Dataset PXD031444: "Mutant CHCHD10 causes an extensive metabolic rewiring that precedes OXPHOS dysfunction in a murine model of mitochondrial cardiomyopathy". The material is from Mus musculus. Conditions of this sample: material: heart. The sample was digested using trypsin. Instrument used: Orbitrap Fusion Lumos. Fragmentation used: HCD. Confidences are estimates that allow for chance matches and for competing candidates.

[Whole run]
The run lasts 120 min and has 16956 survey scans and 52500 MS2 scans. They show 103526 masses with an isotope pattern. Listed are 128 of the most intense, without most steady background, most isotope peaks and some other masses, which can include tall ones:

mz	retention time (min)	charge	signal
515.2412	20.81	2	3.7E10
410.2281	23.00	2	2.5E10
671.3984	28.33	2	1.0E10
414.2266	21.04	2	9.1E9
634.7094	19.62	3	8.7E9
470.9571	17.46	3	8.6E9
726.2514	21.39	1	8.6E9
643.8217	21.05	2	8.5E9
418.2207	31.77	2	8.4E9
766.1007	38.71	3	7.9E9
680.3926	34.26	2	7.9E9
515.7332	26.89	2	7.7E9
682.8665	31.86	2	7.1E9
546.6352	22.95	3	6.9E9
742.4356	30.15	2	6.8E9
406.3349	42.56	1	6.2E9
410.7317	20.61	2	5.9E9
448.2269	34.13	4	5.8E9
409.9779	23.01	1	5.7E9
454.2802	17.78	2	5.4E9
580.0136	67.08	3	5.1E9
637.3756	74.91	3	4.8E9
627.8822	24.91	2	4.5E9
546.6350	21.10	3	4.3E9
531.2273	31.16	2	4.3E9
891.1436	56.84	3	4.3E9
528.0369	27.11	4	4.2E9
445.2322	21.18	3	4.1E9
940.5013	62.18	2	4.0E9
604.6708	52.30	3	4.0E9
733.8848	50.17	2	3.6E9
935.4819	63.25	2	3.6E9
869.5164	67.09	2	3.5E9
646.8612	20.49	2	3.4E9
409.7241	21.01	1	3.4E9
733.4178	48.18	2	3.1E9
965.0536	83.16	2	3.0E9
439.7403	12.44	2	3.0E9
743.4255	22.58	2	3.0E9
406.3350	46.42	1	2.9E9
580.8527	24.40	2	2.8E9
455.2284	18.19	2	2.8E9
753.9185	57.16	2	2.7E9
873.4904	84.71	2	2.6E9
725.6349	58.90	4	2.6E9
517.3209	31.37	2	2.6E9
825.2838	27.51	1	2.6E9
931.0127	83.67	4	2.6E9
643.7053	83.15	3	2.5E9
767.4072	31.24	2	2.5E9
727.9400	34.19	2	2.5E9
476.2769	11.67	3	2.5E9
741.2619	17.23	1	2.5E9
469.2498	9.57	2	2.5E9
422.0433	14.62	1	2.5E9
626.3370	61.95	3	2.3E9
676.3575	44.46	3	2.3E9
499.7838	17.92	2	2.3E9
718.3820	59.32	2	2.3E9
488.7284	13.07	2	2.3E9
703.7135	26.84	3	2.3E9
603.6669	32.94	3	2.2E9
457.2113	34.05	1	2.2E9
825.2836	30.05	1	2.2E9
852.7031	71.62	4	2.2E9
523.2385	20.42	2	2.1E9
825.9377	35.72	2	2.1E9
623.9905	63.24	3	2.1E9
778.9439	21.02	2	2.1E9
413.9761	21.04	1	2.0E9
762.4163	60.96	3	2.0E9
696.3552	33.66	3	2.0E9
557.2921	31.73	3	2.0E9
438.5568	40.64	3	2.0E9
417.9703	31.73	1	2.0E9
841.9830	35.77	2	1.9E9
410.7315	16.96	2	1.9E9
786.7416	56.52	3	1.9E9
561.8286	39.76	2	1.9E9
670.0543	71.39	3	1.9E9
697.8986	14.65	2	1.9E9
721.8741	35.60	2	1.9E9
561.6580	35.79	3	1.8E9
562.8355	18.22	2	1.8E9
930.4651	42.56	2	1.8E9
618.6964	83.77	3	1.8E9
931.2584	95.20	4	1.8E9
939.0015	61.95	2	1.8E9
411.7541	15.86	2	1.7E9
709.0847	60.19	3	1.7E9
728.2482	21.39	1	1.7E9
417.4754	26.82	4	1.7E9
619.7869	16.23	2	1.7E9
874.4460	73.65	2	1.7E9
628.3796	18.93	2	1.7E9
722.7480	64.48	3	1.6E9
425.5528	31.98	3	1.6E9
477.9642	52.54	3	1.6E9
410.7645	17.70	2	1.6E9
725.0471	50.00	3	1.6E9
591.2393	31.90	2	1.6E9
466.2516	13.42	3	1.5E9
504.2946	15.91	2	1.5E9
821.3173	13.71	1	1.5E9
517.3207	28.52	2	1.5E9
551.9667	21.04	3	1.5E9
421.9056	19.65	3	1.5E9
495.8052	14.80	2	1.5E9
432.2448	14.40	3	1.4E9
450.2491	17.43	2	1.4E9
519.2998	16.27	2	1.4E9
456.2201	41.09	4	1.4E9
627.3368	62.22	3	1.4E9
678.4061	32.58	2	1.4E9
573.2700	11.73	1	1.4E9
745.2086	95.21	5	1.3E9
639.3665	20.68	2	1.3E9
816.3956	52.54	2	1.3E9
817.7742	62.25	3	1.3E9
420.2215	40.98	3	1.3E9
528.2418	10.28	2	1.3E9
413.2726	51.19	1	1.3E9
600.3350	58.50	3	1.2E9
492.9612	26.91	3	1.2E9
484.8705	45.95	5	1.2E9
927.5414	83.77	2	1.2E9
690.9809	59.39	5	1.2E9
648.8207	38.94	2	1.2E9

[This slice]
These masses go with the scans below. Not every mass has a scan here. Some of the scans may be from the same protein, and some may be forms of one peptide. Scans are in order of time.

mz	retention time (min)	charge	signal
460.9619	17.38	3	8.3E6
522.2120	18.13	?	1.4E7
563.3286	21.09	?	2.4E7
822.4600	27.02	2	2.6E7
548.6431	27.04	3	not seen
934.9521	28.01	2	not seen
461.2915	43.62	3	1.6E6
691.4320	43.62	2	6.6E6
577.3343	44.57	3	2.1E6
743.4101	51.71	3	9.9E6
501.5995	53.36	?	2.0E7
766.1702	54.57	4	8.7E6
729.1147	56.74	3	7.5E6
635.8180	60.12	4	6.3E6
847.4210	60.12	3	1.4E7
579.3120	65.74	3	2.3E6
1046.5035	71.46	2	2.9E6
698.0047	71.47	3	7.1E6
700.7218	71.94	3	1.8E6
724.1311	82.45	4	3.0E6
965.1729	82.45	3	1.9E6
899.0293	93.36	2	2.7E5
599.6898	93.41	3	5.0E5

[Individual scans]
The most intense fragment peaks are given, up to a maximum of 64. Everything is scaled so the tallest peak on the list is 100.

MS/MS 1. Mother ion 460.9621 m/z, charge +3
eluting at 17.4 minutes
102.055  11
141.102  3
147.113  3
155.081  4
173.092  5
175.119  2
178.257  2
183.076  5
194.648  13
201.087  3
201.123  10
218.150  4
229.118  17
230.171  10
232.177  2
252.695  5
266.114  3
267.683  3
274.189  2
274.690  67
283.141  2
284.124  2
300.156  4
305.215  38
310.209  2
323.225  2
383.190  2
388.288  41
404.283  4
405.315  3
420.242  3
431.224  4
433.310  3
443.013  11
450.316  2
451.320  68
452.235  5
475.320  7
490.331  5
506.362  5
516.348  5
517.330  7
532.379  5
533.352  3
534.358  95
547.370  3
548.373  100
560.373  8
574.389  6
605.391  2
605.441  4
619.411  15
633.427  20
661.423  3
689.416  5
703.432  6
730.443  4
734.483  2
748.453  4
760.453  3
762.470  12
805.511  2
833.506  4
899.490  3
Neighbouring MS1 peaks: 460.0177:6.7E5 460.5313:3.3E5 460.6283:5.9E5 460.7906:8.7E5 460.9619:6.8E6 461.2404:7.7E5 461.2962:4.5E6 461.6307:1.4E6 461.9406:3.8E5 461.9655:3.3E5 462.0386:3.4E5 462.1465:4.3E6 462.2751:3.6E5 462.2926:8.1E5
Peaks accounted for:
y1: 451.320
y2: 548.373
y2^2: 274.690
y3: 619.411
y3^2: 310.209
y4: 748.453
b2: 534.358
b2^2: 267.683
b3: 633.427
b4: 762.470
b5: 833.506
y1-H2O: 433.310
y4-H2O: 730.443
b2-H2O: 516.348
b2-NH3: 517.330
a2: 506.362
a5: 805.511
int. EA-CO: 173.092
int. EA-H2O: 183.076
int. EA: 201.087
int. VE-CO: 201.123
int. VE: 229.118
int. VEA: 300.156
int. K[+304.2071]V: 532.379
int. K[+304.2071]VE: 661.423
imm E: 102.055
intact tag: 305.215
Interpretation: TK[+304.2071]VEAPK[+304.2071]
Match confidence: 0.95

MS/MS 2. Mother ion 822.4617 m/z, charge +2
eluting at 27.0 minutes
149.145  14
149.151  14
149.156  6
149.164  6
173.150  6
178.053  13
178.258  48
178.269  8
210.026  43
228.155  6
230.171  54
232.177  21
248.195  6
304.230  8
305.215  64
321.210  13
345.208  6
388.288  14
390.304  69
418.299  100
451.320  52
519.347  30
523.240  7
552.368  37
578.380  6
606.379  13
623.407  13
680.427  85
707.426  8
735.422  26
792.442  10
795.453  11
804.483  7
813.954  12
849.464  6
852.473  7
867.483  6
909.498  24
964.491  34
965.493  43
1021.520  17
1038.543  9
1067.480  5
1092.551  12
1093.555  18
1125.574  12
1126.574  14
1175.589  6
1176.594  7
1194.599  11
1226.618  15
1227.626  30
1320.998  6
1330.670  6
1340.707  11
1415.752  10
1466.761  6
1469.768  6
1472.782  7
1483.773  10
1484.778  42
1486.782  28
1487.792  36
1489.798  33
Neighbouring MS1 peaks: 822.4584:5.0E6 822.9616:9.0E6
Peaks accounted for:
y1: 451.320
y2: 552.368
y3: 623.407
y4: 680.427
y5: 795.453
y6: 852.473
y7: 909.498
y8: 1038.543
y9: 1125.574
y10: 1226.618
b1: 418.299
b2: 519.347
b3: 606.379
b4: 735.422
b5: 792.442
b6: 849.464
b7: 964.491
b8: 1021.520
b9: 1092.551
b10-H2O: 1175.589
a1: 390.304
a3: 578.380
a4: 707.426
intact tag: 305.215
y9 13C: 1126.574
b10-H2O 13C: 1176.594
Interpretation: [+304.2071]-ITSEGGDGATK[+304.2071]
Match confidence: 0.99

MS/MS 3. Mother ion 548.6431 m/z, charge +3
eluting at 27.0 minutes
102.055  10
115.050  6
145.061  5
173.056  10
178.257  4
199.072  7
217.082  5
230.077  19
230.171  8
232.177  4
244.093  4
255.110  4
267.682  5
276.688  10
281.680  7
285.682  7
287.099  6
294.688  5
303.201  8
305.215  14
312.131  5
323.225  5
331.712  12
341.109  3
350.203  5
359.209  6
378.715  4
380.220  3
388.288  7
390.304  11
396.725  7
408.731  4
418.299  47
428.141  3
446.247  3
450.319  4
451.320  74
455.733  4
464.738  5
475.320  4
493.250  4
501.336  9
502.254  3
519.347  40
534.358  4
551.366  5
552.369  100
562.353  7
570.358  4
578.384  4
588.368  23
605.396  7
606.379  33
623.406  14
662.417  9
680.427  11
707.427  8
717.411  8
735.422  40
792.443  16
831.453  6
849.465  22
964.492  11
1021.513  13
Same neutral mass as scan 2, in a different charge state and at about the same time. Shared peaks include that scan's b5, b6, b7, b8, y1, y2, y3 and y4.
Peaks accounted for:
y1: 451.320
y2: 552.369
y2^2: 276.688
y3: 623.406
y4: 680.427
b1: 418.299
b2: 519.347
b3: 606.379
b4: 735.422
b5: 792.443
b6: 849.465
b7: 964.492
b8: 1021.513
y2-H2O: 534.358
y2-H2O^2: 267.682
y3-H2O: 605.396
y3-H2O^2: 303.201
y4-H2O: 662.417
y4-H2O^2: 331.712
y7-H2O^2: 446.247
b2-H2O: 501.336
b3-H2O: 588.368
b4-H2O: 717.411
b6-H2O: 831.453
a1: 390.304
a3: 578.384
a4: 707.427
int. GG: 115.050
int. GD-CO: 145.061
int. GD: 173.056
int. SE-H2O: 199.072
int. SE: 217.082
int. GGD: 230.077
int. EGG: 244.093
int. GGDG: 287.099
imm E: 102.055
intact tag: 305.215
Interpretation: [+304.2071]-ITSEGGDGATK[+304.2071]
Match confidence: 0.99

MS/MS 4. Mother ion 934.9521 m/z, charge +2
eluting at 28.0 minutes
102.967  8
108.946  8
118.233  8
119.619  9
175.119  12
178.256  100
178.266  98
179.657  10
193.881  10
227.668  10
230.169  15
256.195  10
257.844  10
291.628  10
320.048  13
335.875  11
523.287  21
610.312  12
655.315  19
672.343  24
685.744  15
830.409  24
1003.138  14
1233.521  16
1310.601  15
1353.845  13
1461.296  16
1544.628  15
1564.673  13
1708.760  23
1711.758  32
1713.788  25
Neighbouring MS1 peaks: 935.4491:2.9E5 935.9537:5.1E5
Peaks accounted for:
y1: 175.119
y6: 672.343
y8: 830.409
y11: 1233.521
b2: 523.287
y6-NH3: 655.315
Interpretation: [+304.2071]-MSINC[+57.0215]EGTPGQQSR
Match confidence: 0.90

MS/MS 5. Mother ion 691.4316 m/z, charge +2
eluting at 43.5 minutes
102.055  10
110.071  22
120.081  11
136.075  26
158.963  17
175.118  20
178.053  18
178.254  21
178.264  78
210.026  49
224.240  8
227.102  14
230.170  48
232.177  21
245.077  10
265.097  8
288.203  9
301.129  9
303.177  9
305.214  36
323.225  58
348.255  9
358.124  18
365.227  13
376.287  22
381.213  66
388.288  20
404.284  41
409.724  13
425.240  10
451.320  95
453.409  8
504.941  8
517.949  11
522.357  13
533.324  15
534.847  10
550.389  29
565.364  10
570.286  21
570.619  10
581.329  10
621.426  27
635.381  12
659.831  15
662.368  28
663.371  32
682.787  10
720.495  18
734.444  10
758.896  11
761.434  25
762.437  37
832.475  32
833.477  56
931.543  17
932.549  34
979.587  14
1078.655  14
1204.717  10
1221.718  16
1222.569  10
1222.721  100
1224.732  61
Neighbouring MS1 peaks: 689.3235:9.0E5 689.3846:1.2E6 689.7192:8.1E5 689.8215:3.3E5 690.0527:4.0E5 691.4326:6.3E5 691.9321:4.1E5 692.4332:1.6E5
Peaks accounted for:
y1: 451.320
y2: 550.389
y3: 621.426
y4: 720.495
b1: 404.284
b2: 533.324
b3: 662.368
b4: 761.434
b5: 832.475
b6: 931.543
a1: 376.287
imm E: 102.055
intact tag: 305.214
Interpretation: [+304.2071]-VEEVAVK[+304.2071]
Match confidence: 0.98

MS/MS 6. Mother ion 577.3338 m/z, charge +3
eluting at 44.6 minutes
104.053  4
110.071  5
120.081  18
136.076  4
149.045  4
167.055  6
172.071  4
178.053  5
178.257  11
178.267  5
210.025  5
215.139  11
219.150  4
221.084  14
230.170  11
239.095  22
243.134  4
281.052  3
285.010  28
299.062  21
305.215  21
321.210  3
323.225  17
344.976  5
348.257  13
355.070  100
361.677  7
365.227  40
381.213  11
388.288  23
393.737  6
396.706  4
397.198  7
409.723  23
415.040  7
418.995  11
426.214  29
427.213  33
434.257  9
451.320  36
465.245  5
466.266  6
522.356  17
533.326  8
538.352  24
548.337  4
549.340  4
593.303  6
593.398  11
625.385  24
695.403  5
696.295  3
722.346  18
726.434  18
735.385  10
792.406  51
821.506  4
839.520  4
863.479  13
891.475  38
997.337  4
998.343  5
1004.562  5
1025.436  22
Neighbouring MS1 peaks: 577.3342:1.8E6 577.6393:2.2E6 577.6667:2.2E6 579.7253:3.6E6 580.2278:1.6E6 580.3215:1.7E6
Peaks accounted for:
y1: 451.320
y2: 538.352
y3: 625.385
y4: 726.434
y5: 839.520
b1: 434.257
b2: 533.326
b4: 735.385
b5: 792.406
b6: 891.475
b7: 1004.562
y5-H2O: 821.506
a6: 863.479
intact tag: 305.215
Interpretation: [+304.2071]-EVSDGVLTSSK[+304.2071]
Match confidence: 0.99

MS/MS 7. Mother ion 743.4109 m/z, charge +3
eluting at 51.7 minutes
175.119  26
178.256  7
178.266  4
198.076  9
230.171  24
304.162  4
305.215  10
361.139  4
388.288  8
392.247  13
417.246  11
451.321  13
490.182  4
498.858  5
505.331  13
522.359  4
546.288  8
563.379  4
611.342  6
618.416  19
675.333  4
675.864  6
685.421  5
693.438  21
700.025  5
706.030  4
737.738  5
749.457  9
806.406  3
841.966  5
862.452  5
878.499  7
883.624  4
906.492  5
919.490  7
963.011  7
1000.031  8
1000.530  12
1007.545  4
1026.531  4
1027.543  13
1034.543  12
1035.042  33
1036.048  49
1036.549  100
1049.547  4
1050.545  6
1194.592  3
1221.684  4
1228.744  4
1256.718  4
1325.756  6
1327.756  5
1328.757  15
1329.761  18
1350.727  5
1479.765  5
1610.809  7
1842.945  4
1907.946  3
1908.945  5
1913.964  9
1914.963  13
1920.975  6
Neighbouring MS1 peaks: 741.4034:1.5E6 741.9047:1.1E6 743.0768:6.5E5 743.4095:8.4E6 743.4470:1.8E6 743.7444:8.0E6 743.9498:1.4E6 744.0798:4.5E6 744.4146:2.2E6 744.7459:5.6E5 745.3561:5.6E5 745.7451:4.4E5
Peaks accounted for:
y1: 175.119
y2: 304.162
y3: 417.246
y4: 546.288
y5: 675.333
y7: 1221.684
y7^2: 611.342
y8: 1350.727
y8^2: 675.864
y9: 1479.765
y10: 1610.809
y11^2: 862.452
b1: 392.247
b2: 505.331
b3: 618.416
b4: 749.457
b5: 878.499
b6: 1007.545
b9^2: 841.966
b10^2: 906.492
b12^2: 1027.543
precursor-NH3^3: 737.738
intact tag: 305.215
Interpretation: [+304.2071]-SLIMEENK[+304.2071]EEIER
Match confidence: 0.99

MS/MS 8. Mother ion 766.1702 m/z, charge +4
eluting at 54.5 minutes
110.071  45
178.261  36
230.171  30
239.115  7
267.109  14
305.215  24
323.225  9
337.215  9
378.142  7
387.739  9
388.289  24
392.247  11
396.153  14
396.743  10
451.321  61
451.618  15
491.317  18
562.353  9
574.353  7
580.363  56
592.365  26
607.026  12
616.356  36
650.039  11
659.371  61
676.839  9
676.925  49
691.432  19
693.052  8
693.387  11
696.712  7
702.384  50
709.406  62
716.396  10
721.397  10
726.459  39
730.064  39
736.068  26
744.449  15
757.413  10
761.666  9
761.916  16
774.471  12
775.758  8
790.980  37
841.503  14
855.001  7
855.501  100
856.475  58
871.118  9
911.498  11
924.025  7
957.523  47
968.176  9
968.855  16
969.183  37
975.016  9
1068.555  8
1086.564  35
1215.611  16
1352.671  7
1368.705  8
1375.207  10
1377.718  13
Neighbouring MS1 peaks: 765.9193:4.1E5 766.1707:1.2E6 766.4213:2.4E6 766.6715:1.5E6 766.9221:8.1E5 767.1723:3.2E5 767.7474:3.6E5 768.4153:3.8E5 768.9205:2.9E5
Peaks accounted for:
y1: 451.321
y2: 580.363
y3: 709.406
y4: 856.475
y5: 957.523
y6: 1086.564
y7: 1215.611
y8: 1352.671
y8^2: 676.839
b1: 392.247
b2: 491.317
b3: 592.365
b4: 691.432
b7^2: 676.925
b8^2: 726.459
b9^2: 790.980
b10^2: 855.501
b11^2: 924.025
b11^3: 616.356
b12^3: 659.371
b13^3: 702.384
b14^3: 736.068
b17^3: 871.118
y2-H2O: 562.353
y6-H2O: 1068.555
b3-H2O: 574.353
b5-H2O: 774.471
precursor-H2O^4: 761.666
precursor-NH3^4: 761.916
int. EH-CO: 239.115
int. EH: 267.109
int. EEH-H2O: 378.142
int. EEH: 396.153
imm H: 110.071
intact tag: 305.215
Interpretation: [+304.2071]-SVTVTQK[+304.2071]VEEHEETFEEK[+304.2071]
Match confidence: 0.99

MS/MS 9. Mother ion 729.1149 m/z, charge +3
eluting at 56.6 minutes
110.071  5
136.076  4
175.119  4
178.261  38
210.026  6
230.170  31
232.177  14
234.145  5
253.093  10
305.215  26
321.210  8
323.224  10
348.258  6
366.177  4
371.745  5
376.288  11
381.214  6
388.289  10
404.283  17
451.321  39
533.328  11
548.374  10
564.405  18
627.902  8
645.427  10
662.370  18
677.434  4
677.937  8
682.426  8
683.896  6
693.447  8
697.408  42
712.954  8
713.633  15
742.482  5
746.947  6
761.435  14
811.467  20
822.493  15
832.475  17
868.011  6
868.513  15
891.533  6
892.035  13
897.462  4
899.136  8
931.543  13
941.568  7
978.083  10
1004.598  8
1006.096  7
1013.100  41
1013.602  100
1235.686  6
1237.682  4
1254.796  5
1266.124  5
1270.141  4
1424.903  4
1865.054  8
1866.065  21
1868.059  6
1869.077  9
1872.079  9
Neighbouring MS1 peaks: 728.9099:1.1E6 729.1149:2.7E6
Compared with scan 5, this peptide measures about 803.47 Da heavier. The peaks in common include scan 5's b1, b2, b3, b4, b5, b6 and y1. Shifted by that mass: scan 5's y3 to 1424.903 (y7 here).
Peaks accounted for:
y1: 451.321
y2: 564.405
y3: 693.447
y4: 822.493
y5: 1254.796
y5^2: 627.902
y6^2: 677.434
y7: 1424.903
y7^2: 712.954
y10^2: 891.533
b1: 404.283
b2: 533.328
b3: 662.370
b4: 761.435
b5: 832.475
b6: 931.543
b7^2: 682.426
b8^2: 746.947
b9^2: 811.467
b10^2: 868.011
a1: 376.288
intact tag: 305.215
Interpretation: [+304.2071]-VEEVAVK[+304.2071]EEIK[+304.2071]
Match confidence: 0.99

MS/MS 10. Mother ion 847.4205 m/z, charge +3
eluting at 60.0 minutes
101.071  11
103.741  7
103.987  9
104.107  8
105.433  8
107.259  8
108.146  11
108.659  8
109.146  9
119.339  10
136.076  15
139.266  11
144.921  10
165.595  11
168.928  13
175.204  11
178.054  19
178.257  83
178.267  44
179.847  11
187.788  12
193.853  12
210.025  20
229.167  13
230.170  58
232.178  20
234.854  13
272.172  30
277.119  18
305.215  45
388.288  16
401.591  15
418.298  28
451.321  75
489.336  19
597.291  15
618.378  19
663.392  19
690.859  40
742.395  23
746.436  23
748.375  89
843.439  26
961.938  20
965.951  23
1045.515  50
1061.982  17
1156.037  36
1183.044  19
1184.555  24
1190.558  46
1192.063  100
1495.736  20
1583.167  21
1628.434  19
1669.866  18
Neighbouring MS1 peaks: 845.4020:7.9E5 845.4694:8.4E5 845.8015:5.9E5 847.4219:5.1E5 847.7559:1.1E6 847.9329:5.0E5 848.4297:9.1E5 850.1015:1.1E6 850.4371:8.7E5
Peaks accounted for:
y1: 451.321
y3: 742.395
y4: 843.439
y6: 1045.515
y13^2: 961.938
y15^2: 1061.982
b1: 418.298
b2: 489.336
b3: 618.378
b4: 746.436
b9^2: 690.859
b10: 1495.736
b10^2: 748.375
imm Q: 101.071
imm Y: 136.076
intact tag: 305.215
Interpretation: [+304.2071]-LAEQAERYDDMATC[+57.0215]MK[+304.2071]
Match confidence: 0.99

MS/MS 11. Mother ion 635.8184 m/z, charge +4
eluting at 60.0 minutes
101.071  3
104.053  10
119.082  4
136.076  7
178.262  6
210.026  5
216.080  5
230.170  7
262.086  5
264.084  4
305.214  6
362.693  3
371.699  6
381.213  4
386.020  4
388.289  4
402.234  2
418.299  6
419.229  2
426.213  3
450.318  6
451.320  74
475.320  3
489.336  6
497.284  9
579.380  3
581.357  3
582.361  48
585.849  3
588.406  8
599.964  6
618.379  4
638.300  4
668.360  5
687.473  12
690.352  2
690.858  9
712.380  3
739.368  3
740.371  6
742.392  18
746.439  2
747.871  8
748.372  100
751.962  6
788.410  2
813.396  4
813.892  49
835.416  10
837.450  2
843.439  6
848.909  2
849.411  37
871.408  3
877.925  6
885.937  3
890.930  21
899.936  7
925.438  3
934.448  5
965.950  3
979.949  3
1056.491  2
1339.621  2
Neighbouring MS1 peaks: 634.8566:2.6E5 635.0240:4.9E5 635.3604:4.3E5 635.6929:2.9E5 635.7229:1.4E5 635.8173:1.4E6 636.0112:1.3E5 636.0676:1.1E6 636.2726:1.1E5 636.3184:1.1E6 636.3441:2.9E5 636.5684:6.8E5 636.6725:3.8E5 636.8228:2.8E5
The same neutral mass as scan 10, in a different charge state and at about the same time. Shared peaks include that scan's b2, b3, b4, b9^2, b10^2, y1, y3 and y4.
Peaks accounted for:
y1: 451.320
y2: 582.361
y3: 742.392
y3^2: 371.699
y4: 843.439
b1: 418.299
b2: 489.336
b3: 618.379
b4: 746.439
b9^2: 690.858
b10^2: 748.372
b11^2: 813.892
b12^2: 849.411
b13^2: 899.936
b14^2: 979.949
b10-H2O^2: 739.368
b13-H2O^2: 890.930
int. TC[+57.0215]: 262.086
imm Q: 101.071
imm M: 104.053
imm Y: 136.076
intact tag: 305.214
Interpretation: [+304.2071]-LAEQAERYDDMATC[+57.0215]MK[+304.2071]
Match confidence: 0.99

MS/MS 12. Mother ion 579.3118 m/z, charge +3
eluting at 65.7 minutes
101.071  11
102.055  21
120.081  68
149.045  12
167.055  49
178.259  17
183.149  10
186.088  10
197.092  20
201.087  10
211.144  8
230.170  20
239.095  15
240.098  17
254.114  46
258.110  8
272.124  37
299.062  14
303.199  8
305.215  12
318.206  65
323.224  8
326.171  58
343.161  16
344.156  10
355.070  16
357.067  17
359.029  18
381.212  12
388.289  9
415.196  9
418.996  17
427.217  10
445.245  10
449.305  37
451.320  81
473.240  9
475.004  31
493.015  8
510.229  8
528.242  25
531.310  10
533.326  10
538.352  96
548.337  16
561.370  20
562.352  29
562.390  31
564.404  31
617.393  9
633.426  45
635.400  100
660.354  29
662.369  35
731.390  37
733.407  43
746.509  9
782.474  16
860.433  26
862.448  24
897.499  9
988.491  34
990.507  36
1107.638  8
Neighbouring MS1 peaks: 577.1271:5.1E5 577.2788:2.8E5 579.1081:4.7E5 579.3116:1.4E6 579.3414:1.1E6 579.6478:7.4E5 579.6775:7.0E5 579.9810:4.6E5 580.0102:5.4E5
Peaks accounted for:
y1: 451.320
y2: 538.352
y3: 635.400
y3^2: 318.206
y4: 782.474
y5: 897.499
y7: 1107.638
b3: 272.124
b4: 343.161
b6: 528.242
y3-H2O: 617.393
b2-H2O: 197.092
b3-H2O: 254.114
b6-H2O: 510.229
int. PLD: 326.171
int. TGAN: 344.156
int. TPLD: 427.217
int. PLDF: 473.240
imm F: 120.081
intact tag: 305.215
Interpretation: [+42.0106]-ATGANATPLDFPSK[+304.2071]
Match confidence: 0.99

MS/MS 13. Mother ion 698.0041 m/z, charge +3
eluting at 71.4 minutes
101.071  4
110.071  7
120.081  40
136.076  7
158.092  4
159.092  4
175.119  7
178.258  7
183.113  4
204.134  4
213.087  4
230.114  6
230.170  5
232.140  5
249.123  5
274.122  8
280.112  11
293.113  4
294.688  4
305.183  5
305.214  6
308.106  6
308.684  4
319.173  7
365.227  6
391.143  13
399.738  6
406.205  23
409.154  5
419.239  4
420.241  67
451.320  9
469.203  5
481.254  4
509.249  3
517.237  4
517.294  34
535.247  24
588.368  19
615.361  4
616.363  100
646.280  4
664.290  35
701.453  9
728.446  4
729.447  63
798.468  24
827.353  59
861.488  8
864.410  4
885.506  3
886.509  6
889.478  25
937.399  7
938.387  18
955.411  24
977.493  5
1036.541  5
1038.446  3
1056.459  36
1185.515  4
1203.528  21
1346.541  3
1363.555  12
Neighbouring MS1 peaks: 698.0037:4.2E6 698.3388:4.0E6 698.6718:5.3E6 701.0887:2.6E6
Peaks accounted for:
y1: 175.119
y2: 232.140
y3: 319.173
y4: 406.205
y5: 535.247
y6: 664.290
y7: 827.353
y8: 955.411
y9: 1056.459
y10: 1203.528
y11: 1363.555
b1: 420.241
b2: 517.294
b3: 616.363
b4: 729.447
b5: 889.478
b6: 1036.541
y1-NH3: 158.092
y5-H2O: 517.237
y6-H2O: 646.280
y8-H2O: 937.399
y8-NH3: 938.387
y8-H2O^2: 469.203
y9-H2O: 1038.446
y10-H2O: 1185.515
y11-NH3: 1346.541
a3: 588.368
a4: 701.453
a5: 861.488
int. TQ: 230.114
int. FT: 249.123
int. LC[+57.0215]: 274.122
int. C[+57.0215]F-CO: 280.112
int. YE: 293.113
int. C[+57.0215]F: 308.106
int. C[+57.0215]FT-H2O: 391.143
int. C[+57.0215]FT: 409.154
imm Q: 101.071
imm F: 120.081
imm Y: 136.076
intact tag: 305.214
Interpretation: [+304.2071]-DPVLC[+57.0215]FTQYEESSGR
Match confidence: 0.99

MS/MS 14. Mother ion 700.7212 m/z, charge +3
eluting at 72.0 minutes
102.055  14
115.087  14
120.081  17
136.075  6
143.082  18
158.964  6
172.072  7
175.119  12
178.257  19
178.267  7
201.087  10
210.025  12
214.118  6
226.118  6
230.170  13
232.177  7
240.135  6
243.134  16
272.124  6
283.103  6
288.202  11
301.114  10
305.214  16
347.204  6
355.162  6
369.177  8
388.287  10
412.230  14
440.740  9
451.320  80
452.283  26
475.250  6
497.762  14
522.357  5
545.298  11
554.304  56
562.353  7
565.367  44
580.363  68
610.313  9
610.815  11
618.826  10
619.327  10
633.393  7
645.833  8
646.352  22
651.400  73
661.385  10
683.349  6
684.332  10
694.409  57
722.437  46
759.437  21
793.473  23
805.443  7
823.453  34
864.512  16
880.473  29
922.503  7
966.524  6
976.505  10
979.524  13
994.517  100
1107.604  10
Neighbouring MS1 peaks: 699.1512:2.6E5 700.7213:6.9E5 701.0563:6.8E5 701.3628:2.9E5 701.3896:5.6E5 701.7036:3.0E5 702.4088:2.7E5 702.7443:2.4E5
Peaks accounted for:
y1: 451.320
y2: 580.363
y3: 651.400
y4: 722.437
y5: 793.473
y6: 864.512
b1: 452.283
b2: 565.367
b3: 694.409
b4: 823.453
b5: 880.473
b6: 994.517
b7: 1107.604
y2-H2O: 562.353
y3-H2O: 633.393
b4-H2O: 805.443
b6-H2O: 976.505
a6: 966.524
int. AA-CO: 115.087
int. AA: 143.082
int. GN: 172.072
int. EA: 201.087
int. AAA: 214.118
int. LE: 243.134
int. EAA: 272.124
int. EGN-H2O: 283.103
int. EGN: 301.114
imm E: 102.055
imm F: 120.081
intact tag: 305.214
Interpretation: [+304.2071]-FLEEGNLEAAAAEK[+304.2071]
Match confidence: 0.99

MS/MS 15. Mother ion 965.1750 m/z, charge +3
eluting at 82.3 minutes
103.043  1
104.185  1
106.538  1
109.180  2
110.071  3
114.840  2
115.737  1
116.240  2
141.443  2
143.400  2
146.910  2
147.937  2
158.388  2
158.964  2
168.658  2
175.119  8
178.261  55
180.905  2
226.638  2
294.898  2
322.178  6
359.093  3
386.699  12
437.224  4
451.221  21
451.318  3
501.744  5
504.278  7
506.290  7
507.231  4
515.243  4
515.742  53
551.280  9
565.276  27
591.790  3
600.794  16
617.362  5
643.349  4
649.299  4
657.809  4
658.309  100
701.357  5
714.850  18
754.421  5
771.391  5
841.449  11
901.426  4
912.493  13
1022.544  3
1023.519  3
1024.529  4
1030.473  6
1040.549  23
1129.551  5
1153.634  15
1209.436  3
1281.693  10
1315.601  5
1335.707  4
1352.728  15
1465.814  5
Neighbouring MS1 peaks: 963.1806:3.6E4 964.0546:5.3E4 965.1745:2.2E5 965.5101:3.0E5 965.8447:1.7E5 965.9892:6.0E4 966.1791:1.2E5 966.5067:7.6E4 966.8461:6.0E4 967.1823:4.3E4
Peaks accounted for:
y1: 175.119
y4: 504.278
y5: 617.362
y6: 754.421
y7: 841.449
y8: 912.493
y9: 1040.549
y10: 1153.634
y11: 1281.693
y12: 1352.728
y13: 1465.814
b2: 506.290
b3: 643.349
b3^2: 322.178
b4^2: 386.699
b5: 901.426
b5^2: 451.221
b6: 1030.473
b6^2: 515.742
b7: 1129.551
b7^2: 565.276
b8^2: 600.794
b9: 1315.601
b9^2: 658.309
b10^2: 714.850
b11^2: 771.391
y9-H2O: 1022.544
y9-NH3: 1023.519
y12-NH3: 1335.707
b6-NH3^2: 507.231
b8-H2O^2: 591.790
b9-H2O^2: 649.299
imm H: 110.071
y9-NH3 13C: 1024.529
Interpretation: [+304.2071]-SNHEEEVADLLAQIQASHITVER
Match confidence: 0.99

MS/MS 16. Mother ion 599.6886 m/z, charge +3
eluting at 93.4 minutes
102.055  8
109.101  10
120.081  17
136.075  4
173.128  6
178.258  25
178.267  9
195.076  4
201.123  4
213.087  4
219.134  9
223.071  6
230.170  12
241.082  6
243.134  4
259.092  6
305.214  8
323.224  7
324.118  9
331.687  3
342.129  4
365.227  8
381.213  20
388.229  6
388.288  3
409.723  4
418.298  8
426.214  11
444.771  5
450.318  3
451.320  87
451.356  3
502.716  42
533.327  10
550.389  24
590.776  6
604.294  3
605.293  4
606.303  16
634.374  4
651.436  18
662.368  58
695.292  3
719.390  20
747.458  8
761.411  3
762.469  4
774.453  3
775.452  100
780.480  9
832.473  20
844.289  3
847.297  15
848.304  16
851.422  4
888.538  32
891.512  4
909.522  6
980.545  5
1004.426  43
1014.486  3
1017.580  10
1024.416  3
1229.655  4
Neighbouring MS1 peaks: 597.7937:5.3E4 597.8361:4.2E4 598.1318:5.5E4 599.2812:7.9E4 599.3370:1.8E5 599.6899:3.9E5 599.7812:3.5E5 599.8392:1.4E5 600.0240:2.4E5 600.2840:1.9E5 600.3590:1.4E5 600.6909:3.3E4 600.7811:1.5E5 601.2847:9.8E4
Peaks accounted for:
y1: 451.320
y2: 550.389
y3: 651.436
y4: 780.480
y5: 909.522
b1: 418.298
b2: 533.327
b3: 662.368
b4: 775.452
b5: 888.538
b6: 1017.580
y4-H2O: 762.469
y5-H2O: 891.512
b8-H2O: 1229.655
a3: 634.374
a4: 747.458
int. TV-CO: 173.128
int. TV: 201.123
int. EE-H2O: 241.082
int. EL: 243.134
int. EE: 259.092
imm E: 102.055
intact tag: 305.214
Interpretation: [+304.2071]-IDELIEETVK[+304.2071]
Match confidence: 0.99

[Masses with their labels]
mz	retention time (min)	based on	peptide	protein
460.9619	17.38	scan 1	TK[+304.2071]VEAPK[+304.2071]	Nefm
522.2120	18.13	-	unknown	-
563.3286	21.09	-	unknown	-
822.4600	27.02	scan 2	[+304.2071]-ITSEGGDGATK[+304.2071]	Nefm
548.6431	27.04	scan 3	[+304.2071]-ITSEGGDGATK[+304.2071]	Nefm
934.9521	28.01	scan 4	[+304.2071]-MSINC[+57.0215]EGTPGQQSR	Cfp
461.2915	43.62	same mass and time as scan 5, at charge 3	[+304.2071]-VEEVAVK[+304.2071]	Nefm
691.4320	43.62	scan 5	[+304.2071]-VEEVAVK[+304.2071]	Nefm
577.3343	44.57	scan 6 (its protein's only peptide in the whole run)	[+304.2071]-EVSDGVLTSSK[+304.2071]	Plin2 (rests on one peptide)
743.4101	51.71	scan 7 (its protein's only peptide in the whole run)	[+304.2071]-SLIMEENK[+304.2071]EEIER	Mmrn2 (rests on one peptide)
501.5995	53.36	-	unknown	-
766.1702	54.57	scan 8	[+304.2071]-SVTVTQK[+304.2071]VEEHEETFEEK[+304.2071]	Nefm
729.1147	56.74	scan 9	[+304.2071]-VEEVAVK[+304.2071]EEIK[+304.2071]	Nefm
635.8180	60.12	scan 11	[+304.2071]-LAEQAERYDDMATC[+57.0215]MK[+304.2071]	Ywhaq
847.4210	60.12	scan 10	[+304.2071]-LAEQAERYDDMATC[+57.0215]MK[+304.2071]	Ywhaq
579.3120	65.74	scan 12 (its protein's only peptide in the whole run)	[+42.0106]-ATGANATPLDFPSK[+304.2071]	Sf1 (rests on one peptide)
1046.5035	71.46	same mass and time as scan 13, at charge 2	[+304.2071]-DPVLC[+57.0215]FTQYEESSGR	Cfp
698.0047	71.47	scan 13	[+304.2071]-DPVLC[+57.0215]FTQYEESSGR	Cfp
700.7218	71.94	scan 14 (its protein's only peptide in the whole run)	[+304.2071]-FLEEGNLEAAAAEK[+304.2071]	Osbpl6 (rests on one peptide)
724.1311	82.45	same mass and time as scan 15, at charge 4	[+304.2071]-SNHEEEVADLLAQIQASHITVER	Nefm
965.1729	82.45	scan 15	[+304.2071]-SNHEEEVADLLAQIQASHITVER	Nefm
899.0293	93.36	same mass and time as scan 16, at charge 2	[+304.2071]-IDELIEETVK[+304.2071]	Cadps
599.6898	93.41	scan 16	[+304.2071]-IDELIEETVK[+304.2071]	Cadps

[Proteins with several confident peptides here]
- Scans 1, 2, 3, 5, 8, 9 and 15: 6 peptides of Neurofilament medium polypeptide (Nefm, P08553). These scans cover residues 234-256, 438-444, 586-596, 793-803 and 808-825 of its 848 residues.
- Scans 4 and 13: 2 peptides of Properdin (Cfp, P11680). These scans cover residues 24-38 and 328-341 of its 464 residues.